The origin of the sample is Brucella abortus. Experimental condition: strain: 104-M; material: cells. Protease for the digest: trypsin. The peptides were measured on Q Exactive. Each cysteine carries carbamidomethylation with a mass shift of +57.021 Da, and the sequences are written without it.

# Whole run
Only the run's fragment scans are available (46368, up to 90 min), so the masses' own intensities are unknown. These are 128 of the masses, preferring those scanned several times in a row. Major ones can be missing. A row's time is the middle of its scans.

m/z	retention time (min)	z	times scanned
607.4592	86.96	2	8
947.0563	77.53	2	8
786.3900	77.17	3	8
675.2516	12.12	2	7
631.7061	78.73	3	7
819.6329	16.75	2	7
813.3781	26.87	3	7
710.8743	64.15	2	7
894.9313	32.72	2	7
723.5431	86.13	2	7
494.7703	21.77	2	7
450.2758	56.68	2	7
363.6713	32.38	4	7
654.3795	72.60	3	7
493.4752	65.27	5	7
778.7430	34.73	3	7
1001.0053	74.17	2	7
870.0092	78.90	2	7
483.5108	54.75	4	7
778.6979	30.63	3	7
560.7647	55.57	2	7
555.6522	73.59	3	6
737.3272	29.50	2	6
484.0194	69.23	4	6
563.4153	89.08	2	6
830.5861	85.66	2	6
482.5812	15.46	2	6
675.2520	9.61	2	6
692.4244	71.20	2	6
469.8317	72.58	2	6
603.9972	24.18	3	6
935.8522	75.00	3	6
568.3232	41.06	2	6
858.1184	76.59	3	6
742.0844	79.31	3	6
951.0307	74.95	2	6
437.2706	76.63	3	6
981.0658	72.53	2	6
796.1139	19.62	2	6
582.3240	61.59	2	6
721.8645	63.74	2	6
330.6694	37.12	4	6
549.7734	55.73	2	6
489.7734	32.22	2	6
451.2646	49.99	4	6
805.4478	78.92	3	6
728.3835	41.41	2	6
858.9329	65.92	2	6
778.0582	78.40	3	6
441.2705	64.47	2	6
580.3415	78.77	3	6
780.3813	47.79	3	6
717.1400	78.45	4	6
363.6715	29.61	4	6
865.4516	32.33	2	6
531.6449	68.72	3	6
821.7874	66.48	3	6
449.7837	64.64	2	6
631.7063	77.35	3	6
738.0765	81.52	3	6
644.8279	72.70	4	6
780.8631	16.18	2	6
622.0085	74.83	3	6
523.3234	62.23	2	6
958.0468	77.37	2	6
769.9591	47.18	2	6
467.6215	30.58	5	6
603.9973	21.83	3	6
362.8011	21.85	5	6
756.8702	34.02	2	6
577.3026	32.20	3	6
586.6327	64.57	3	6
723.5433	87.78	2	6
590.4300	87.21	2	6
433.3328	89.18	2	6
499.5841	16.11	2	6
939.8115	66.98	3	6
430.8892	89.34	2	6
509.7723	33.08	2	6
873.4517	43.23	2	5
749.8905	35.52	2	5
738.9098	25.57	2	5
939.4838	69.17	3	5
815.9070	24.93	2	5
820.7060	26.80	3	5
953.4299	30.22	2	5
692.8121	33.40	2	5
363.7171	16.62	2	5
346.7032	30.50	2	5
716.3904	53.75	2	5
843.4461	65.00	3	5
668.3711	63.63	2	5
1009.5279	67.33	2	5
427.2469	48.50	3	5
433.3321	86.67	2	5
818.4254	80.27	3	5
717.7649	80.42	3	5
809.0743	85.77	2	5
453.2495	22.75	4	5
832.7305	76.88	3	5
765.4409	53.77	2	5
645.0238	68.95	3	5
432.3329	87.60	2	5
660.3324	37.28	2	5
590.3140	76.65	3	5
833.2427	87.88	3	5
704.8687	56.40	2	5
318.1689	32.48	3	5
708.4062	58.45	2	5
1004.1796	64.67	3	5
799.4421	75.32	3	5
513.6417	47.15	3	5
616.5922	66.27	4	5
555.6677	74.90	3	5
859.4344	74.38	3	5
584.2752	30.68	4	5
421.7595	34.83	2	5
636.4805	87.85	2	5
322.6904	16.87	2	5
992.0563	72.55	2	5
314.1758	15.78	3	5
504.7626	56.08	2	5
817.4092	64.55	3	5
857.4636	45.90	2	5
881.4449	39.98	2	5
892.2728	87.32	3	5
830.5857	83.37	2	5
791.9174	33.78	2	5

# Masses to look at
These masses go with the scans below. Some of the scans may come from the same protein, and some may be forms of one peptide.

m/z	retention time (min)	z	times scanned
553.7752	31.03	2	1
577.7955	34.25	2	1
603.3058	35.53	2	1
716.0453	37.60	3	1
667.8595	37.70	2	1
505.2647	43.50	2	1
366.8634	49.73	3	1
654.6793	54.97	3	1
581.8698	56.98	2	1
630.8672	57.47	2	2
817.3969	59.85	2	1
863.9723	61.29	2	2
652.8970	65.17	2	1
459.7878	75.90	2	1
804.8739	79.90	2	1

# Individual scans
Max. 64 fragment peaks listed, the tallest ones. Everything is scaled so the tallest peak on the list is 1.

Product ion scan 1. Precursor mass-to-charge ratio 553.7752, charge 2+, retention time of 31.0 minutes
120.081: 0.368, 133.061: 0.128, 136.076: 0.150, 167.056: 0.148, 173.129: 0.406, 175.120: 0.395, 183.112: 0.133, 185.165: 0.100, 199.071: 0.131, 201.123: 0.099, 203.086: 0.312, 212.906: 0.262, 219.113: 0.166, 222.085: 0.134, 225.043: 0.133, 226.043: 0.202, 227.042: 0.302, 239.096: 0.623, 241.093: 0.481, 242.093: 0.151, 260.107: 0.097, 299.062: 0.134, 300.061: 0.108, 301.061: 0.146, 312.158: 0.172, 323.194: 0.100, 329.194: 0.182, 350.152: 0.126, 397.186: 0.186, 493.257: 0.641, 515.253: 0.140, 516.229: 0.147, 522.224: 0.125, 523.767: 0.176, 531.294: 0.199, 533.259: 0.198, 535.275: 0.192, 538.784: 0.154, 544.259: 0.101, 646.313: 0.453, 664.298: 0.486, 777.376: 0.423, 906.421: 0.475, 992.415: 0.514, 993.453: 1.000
Top hit: LSELMQEEK 0.99
From: Membrane protein (BruAb1_1322, Q57CH8)
Peak labels: 173.129 a2+ | 183.112 b2-H2O+ | 201.123 b2+ | 312.158 b3-H2O+ | 515.253 y4-H2O+ | 516.229 y4-NH3+ | 533.259 y4+ | 664.298 y5+ | 777.376 y6+ | 906.421 y7+ | 993.453 y8+

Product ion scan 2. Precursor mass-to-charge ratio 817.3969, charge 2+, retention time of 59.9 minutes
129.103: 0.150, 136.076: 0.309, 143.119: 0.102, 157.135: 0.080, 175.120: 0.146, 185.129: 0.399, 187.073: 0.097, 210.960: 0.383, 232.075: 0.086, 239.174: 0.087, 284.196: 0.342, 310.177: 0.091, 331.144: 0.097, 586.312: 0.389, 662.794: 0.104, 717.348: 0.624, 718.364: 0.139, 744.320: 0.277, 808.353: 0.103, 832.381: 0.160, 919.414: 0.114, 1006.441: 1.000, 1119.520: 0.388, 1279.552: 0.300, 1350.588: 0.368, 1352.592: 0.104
Top hit: LAVACISSDMPQWR 0.99
From: Membrane protein (BruAb1_1322, Q57CH8)
Peak labels: 157.135 a2+ | 175.120 y1+ | 185.129 b2+ | 232.075 int AC | 284.196 b3+ | 331.144 int VAC | 586.312 y4+ | 717.348 y5+ | 832.381 y6+ | 919.414 y7+ | 1006.441 y8+ | 1119.520 y9+ | 1279.552 y10+ | 1350.588 y11+

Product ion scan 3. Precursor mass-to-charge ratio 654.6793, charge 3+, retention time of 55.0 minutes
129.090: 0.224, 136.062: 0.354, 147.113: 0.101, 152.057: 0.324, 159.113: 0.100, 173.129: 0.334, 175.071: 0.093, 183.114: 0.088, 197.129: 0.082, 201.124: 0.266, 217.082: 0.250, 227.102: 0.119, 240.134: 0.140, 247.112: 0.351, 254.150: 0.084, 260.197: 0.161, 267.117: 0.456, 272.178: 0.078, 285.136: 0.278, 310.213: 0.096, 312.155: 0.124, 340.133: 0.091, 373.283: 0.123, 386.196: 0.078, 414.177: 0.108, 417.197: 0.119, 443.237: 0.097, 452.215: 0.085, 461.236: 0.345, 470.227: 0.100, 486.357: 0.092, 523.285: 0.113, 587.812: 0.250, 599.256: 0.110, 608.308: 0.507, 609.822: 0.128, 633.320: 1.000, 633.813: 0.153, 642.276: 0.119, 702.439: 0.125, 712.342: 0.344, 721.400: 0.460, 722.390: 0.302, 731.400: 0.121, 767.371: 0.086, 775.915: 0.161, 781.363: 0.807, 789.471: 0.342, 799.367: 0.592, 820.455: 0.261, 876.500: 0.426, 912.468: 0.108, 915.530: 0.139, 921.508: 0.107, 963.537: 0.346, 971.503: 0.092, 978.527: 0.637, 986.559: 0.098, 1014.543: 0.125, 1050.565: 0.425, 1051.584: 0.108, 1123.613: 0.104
Top hit: FHEQGLSLSSSSTDLILK 0.99
From: Membrane protein (BruAb1_1322, Q57CH8)
Peak labels: 147.113 y1+ | 260.197 y2+ | 285.136 b2+ | 373.283 y3+ | 414.177 b3+ | 417.197 int STDL | 486.357 y4+ | 599.256 b5+ | 702.439 y6+ | 712.342 b6+ | 781.363 b7-H2O+ | 789.471 y7+ | 799.367 b7+ | 876.500 y8+ | 912.468 b8+ | 963.537 y9+ | 1050.565 y10+
Another precursor seems to contribute: ESIGTVIFGQEK (2+, m/z 654.35): 217.082 b2+ | 461.236 y4+ | 608.308 y5+ | 820.455 y7+ | 921.508 y8+ | 978.527 y9+

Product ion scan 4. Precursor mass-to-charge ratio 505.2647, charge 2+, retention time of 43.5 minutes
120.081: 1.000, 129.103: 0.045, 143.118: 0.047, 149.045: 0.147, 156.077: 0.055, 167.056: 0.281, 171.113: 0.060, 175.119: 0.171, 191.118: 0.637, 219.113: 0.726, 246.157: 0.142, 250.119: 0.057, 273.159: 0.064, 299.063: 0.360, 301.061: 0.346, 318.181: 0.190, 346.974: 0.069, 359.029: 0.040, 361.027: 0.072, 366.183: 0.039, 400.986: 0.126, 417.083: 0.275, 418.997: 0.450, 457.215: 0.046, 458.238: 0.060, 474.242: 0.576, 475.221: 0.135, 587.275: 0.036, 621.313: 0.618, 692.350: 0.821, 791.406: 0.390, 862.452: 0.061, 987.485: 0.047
Top hit: FAVAFGGGGAR 0.99
From: PNPLA domain-containing protein (BruAb2_0205, Q579N6)
Peak labels: 120.081 imm F | 143.118 int AV-CO | 171.113 int AV | 175.119 y1+ | 191.118 a2+ | 219.113 b2+ | 246.157 y2+ | 318.181 b3+ | 457.215 y6-NH3+ | 474.242 y6+ | 621.313 y7+ | 692.350 y8+ | 862.452 y10+

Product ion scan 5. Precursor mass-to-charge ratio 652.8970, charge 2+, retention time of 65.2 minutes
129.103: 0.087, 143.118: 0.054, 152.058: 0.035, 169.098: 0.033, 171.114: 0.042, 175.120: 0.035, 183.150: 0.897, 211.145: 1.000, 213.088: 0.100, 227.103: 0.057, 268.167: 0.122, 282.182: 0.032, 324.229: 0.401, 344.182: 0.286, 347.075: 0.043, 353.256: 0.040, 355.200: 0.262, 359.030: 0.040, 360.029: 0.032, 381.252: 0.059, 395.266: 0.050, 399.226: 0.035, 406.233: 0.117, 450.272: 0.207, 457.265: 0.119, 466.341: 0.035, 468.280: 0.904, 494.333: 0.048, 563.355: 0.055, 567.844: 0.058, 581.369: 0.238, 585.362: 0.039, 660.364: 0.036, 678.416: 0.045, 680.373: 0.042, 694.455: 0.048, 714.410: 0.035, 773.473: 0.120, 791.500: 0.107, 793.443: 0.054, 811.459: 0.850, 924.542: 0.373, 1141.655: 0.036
Top hit: VAPILPEKLPDL 0.99
From: PNPLA domain-containing protein (BruAb2_0205, Q579N6)
Peak labels: 143.118 a2+ | 171.114 b2+ | 268.167 b3+ | 282.182 int API | 324.229 int PIL | 344.182 y3+ | 353.256 a4+ | 355.200 int PEK | 381.252 b4+ | 395.266 int APIL | 406.233 y7++ | 457.265 y4+ | 466.341 a5+ | 468.280 int LPEK | 494.333 b5+ | 567.844 y10++ | 585.362 y5+ | 678.416 int PILPEK | 714.410 y6+ | 793.443 y7-H2O+ | 811.459 y7+ | 924.542 y8+

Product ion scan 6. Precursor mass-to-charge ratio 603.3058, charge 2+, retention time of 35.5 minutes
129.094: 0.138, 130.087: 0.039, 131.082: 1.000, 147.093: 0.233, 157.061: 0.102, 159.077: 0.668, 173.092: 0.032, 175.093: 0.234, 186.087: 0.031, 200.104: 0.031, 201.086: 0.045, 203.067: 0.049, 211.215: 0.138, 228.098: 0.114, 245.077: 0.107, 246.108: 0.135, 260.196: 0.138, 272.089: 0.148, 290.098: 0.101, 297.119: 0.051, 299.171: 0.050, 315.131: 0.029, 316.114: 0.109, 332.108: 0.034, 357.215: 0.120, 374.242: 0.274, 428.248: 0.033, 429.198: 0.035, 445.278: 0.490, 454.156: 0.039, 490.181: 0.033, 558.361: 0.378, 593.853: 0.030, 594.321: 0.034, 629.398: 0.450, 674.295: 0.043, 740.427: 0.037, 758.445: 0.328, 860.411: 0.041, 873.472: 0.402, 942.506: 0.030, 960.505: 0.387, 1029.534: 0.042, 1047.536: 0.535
Top hit: SASSDEALANLK 0.99
From: Membrane protein (BruAb1_1322, Q57CH8)
Peak labels: 130.087 y1-NH3+ | 131.082 a2+ | 159.077 b2+ | 173.092 int EA-CO | 186.087 int AN | 201.086 int EA | 203.067 int SD | 228.098 b3-H2O+ | 245.077 int DE | 246.108 b3+ | 260.196 y2+ | 272.089 int SSD-H2O | 290.098 int SSD | 299.171 int LAN | 315.131 b4-H2O+ | 316.114 int DEA | 332.108 int SDE | 357.215 y3-NH3+ | 374.242 y3+ | 428.248 y4-NH3+ | 429.198 int DEAL | 445.278 y4+ | 558.361 y5+ | 629.398 y6+ | 740.427 y7-H2O+ | 758.445 y7+ | 873.472 y8+ | 960.505 y9+ | 1029.534 y10-H2O+ | 1047.536 y10+

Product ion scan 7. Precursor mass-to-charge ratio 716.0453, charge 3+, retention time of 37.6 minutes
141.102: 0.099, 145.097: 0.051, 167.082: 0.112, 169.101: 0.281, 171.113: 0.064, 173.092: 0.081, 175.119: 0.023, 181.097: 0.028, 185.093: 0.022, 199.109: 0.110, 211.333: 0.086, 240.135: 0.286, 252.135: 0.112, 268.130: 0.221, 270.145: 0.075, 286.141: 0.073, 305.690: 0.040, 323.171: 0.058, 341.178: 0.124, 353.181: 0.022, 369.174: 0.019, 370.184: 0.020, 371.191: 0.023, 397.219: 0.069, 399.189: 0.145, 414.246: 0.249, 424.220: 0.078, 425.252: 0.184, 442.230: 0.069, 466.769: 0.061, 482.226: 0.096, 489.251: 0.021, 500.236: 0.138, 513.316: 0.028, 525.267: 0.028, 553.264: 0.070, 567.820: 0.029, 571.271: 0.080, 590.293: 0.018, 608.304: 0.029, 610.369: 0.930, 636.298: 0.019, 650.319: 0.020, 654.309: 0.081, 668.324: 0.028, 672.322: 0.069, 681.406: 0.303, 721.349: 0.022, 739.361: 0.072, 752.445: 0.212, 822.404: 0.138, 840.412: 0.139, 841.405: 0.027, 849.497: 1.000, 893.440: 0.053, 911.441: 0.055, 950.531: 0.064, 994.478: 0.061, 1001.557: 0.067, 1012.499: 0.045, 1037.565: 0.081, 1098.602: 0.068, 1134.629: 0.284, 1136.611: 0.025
Top hit: unidentified

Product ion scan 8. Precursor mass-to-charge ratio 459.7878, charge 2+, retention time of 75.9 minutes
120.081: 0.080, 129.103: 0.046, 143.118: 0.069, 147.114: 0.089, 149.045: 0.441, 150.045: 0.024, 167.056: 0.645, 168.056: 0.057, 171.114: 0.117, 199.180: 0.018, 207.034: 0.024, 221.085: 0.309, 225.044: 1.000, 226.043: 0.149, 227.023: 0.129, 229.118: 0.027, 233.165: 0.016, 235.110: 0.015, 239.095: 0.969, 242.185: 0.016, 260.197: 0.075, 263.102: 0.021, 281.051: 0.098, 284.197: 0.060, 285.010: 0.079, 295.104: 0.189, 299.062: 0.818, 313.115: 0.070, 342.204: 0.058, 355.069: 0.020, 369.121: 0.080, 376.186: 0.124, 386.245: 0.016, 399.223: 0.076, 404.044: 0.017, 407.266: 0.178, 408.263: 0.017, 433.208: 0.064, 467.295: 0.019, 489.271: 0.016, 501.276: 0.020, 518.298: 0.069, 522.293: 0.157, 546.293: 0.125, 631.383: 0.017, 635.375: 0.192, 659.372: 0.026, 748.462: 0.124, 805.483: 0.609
Top hit: IGLLDFLK 0.99
From: PNPLA domain-containing protein (BruAb2_0205, Q579N6)
Peak labels: 120.081 imm F | 129.103 y1-H2O+ | 143.118 a2+ | 147.114 y1+ | 171.114 b2+ | 242.185 y2-H2O+ | 260.197 y2+ | 284.197 b3+ | 342.204 int LLD | 376.186 int LDF | 399.223 int GLLD | 407.266 y3+ | 489.271 int LLDF | 522.293 y4+ | 631.383 a6+ | 635.375 y5+ | 659.372 b6+ | 748.462 y6+ | 805.483 y7+

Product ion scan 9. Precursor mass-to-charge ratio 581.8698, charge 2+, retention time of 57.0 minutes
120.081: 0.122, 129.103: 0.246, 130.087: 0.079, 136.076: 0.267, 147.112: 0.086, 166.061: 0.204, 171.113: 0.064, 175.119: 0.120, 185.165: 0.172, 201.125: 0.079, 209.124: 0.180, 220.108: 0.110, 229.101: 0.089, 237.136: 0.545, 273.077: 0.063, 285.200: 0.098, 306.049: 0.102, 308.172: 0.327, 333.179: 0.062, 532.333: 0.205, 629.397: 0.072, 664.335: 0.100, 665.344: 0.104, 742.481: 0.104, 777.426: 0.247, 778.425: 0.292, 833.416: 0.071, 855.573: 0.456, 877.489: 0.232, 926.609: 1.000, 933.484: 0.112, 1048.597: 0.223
Top hit: VHALLLEIVR 0.99
From: Membrane protein (BruAb1_1322, Q57CH8)
Peak labels: 175.119 y1+ | 237.136 b2+ | 308.172 b3+ | 532.333 y9++ | 629.397 y5+ | 742.481 y6+ | 855.573 y7+ | 926.609 y8+

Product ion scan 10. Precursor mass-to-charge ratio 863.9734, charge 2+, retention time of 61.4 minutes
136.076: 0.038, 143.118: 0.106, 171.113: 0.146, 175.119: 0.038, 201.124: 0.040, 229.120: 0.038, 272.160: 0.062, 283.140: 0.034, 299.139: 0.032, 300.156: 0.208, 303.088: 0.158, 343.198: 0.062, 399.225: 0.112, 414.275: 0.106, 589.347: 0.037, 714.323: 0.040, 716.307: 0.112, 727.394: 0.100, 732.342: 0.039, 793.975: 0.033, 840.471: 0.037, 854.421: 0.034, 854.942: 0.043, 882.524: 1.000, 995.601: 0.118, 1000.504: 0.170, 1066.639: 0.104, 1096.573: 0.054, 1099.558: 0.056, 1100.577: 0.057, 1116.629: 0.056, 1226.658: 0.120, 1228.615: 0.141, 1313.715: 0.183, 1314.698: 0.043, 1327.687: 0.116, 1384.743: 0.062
Top hit: SAIAASCAIPPVFAPVR 0.99
From: PNPLA domain-containing protein (BruAb2_0205, Q579N6)
Peak labels: 175.119 y1+ | 272.160 b3+ | 343.198 b4+ | 589.347 y5+ | 714.323 b8-H2O+ | 732.342 b8+ | 882.524 y8+ | 995.601 y9+ | 1066.639 y10+ | 1226.658 y11+ | 1313.715 y12+ | 1384.743 y13+

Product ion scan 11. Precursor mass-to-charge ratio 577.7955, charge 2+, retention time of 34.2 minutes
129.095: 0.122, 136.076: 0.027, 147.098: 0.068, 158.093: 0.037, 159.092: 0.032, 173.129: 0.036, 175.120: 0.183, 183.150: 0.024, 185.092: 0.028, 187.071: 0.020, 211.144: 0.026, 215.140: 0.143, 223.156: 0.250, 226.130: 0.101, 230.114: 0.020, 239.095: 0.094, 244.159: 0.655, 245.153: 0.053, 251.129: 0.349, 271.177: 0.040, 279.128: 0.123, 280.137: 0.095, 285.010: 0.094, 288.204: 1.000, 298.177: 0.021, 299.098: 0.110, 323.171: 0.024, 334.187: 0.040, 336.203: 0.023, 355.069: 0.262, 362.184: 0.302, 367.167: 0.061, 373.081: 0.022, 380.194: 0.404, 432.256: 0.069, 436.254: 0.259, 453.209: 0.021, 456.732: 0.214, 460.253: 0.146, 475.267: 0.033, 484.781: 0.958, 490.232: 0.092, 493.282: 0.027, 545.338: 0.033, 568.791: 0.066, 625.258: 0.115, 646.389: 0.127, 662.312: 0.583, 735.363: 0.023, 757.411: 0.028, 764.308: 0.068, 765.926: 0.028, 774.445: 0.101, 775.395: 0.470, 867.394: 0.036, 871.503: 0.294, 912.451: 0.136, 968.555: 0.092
Top hit: EIHISDGDLR 0.99
From: PNPLA domain-containing protein (BruAb2_0205, Q579N6)
Peak labels: 158.093 y1-NH3+ | 175.120 y1+ | 215.140 a2+ | 271.177 y2-NH3+ | 288.204 y2+ | 362.184 b3-H2O+ | 380.194 b3+ | 453.209 int HISD | 456.732 y8++ | 460.253 y4+ | 475.267 b4-H2O+ | 493.282 b4+ | 568.791 p-H2O++ | 662.312 y6+ | 775.395 y7+ | 867.394 b8+ | 912.451 y8+
Another precursor seems to contribute: GEPPQTLGSIR (2+, m/z 577.81): 187.071 b2+ | 432.256 y4+ | 545.338 y5+ | 646.389 y6+ | 774.445 y7+ | 871.503 y8+ | 968.555 y9+

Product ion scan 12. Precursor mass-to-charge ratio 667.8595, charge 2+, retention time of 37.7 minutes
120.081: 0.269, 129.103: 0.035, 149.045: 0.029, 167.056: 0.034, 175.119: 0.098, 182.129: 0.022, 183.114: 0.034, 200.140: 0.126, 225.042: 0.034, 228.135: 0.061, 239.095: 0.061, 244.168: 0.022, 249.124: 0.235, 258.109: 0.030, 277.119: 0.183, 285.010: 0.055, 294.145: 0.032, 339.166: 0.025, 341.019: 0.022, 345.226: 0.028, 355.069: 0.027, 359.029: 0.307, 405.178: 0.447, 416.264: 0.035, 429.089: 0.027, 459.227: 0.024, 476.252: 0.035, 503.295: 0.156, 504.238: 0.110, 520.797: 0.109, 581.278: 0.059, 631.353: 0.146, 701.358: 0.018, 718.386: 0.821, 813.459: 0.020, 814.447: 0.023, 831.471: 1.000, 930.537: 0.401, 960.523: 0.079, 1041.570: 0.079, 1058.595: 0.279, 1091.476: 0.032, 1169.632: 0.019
Top hit: FEQVISQSAAVR 0.99
From: PNPLA domain-containing protein (BruAb2_0205, Q579N6)
Peak labels: 120.081 imm F | 175.119 y1+ | 200.140 int QV-CO | 228.135 int QV | 249.124 a2+ | 258.109 int EQ | 277.119 b2+ | 345.226 y3+ | 405.178 b3+ | 416.264 y4+ | 503.295 y5+ | 520.797 y10-H2O++ | 631.353 y6+ | 701.358 y7-NH3+ | 718.386 y7+ | 813.459 y8-H2O+ | 814.447 y8-NH3+ | 831.471 y8+ | 930.537 y9+ | 1041.570 y10-NH3+ | 1058.595 y10+ | 1169.632 y11-H2O+

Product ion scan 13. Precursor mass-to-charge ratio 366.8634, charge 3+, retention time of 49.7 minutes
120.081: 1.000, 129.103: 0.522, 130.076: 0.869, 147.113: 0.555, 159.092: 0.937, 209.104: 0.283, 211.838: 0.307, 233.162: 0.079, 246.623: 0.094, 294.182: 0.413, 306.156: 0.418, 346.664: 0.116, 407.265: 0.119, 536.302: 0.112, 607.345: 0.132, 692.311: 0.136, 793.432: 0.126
Top hit: PAHWAELFK 0.99
From: PNPLA domain-containing protein (BruAb2_0205, Q579N6)
Peak labels: 120.081 imm F | 129.103 y1-H2O+ | 147.113 y1+ | 159.092 imm W | 209.104 int AH | 246.623 b4++ | 294.182 y2+ | 306.156 b3+ | 346.664 b6++ | 407.265 y3+ | 536.302 y4+ | 607.345 y5+ | 692.311 b6+ | 793.432 y6+

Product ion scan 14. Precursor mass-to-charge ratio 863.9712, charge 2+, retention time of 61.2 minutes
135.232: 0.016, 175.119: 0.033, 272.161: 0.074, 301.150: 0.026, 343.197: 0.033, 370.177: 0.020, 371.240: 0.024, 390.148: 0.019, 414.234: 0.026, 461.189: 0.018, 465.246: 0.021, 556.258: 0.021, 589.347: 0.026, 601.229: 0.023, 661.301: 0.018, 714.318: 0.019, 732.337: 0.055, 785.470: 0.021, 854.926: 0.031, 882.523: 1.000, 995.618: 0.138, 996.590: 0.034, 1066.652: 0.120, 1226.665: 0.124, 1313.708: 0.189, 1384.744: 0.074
The same precursor as scan 10 and at about the same time. Shared peaks include scan 10's y1+, y5+, y8+, y9+, y10+, y11+, y12+ and y13+.
Top hit: SAIAASCAIPPVFAPVR 0.99
From: PNPLA domain-containing protein (BruAb2_0205, Q579N6)
Peak labels: 175.119 y1+ | 272.161 b3+ | 343.197 b4+ | 371.240 y3+ | 390.148 int AASC | 414.234 b5+ | 589.347 y5+ | 661.301 b7+ | 714.318 b8-H2O+ | 732.337 b8+ | 785.470 y7+ | 882.523 y8+ | 995.618 y9+ | 1066.652 y10+ | 1226.665 y11+ | 1313.708 y12+ | 1384.744 y13+

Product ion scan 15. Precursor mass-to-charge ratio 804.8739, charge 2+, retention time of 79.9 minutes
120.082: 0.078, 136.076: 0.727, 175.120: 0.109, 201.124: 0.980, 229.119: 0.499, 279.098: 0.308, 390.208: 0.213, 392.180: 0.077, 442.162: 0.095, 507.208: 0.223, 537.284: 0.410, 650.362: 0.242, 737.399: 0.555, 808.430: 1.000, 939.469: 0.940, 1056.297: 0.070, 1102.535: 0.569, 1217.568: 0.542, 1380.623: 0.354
Top hit: DIYDYMASIFTNR 0.99
From: PNPLA domain-containing protein (BruAb2_0205, Q579N6)
Peak labels: 120.082 imm F | 136.076 imm Y | 175.120 y1+ | 201.124 a2+ | 229.119 b2+ | 279.098 int YD | 390.208 y3+ | 392.180 b3+ | 442.162 int YDY | 507.208 b4+ | 537.284 y4+ | 650.362 y5+ | 737.399 y6+ | 808.430 y7+ | 939.469 y8+ | 1102.535 y9+ | 1217.568 y10+ | 1380.623 y11+

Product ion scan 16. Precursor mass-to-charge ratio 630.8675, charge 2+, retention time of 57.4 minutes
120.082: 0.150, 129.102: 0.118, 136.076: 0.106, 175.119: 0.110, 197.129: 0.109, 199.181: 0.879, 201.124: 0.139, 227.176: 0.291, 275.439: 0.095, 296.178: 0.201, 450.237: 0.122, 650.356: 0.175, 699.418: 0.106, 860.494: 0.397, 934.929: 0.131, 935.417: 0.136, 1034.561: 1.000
Top hit: ILSSPLSLTMAK 0.90
From: Membrane protein (BruAb1_1322, Q57CH8)
Peak labels: 129.102 y1-H2O+ | 199.181 a2+ | 201.124 y2-NH3+ | 227.176 b2+ | 450.237 y4+ | 650.356 y6+ | 860.494 y8+ | 1034.561 y10+

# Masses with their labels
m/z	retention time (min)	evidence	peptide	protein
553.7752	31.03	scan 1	LSELMQEEK	Membrane protein (Q57CH8)
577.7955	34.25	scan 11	EIHISDGDLR	PNPLA domain-containing protein (Q579N6)
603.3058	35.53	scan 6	SASSDEALANLK	Membrane protein (Q57CH8)
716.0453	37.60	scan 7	unknown	-
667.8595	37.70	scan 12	FEQVISQSAAVR	PNPLA domain-containing protein (Q579N6)
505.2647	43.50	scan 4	FAVAFGGGGAR	PNPLA domain-containing protein (Q579N6)
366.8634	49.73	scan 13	PAHWAELFK	PNPLA domain-containing protein (Q579N6)
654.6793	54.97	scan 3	FHEQGLSLSSSSTDLILK	Membrane protein (Q57CH8)
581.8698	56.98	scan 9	VHALLLEIVR	Membrane protein (Q57CH8)
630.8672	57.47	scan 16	ILSSPLSLTMAK	Membrane protein (Q57CH8)
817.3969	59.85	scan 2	LAVACISSDMPQWR	Membrane protein (Q57CH8)
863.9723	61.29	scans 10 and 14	SAIAASCAIPPVFAPVR	PNPLA domain-containing protein (Q579N6)
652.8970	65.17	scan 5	VAPILPEKLPDL	PNPLA domain-containing protein (Q579N6)
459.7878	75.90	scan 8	IGLLDFLK	PNPLA domain-containing protein (Q579N6)
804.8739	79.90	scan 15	DIYDYMASIFTNR	PNPLA domain-containing protein (Q579N6)

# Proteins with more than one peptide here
- Scans 1, 2, 3, 6, 9 and 16: 6 peptides of Membrane protein (BruAb1_1322, Q57CH8). These scans cover residues 96-107, 340-353, 388-399, 740-749, 801-818 and 825-833 of its 858 residues.
- Scans 4, 5, 8, 10, 11, 12, 13, 14 and 15: 8 peptides of PNPLA domain-containing protein (BruAb2_0205, Q579N6). These scans cover residues 11-21, 63-75, 87-95, 140-166, 248-267 and 282-293 of its 293 residues.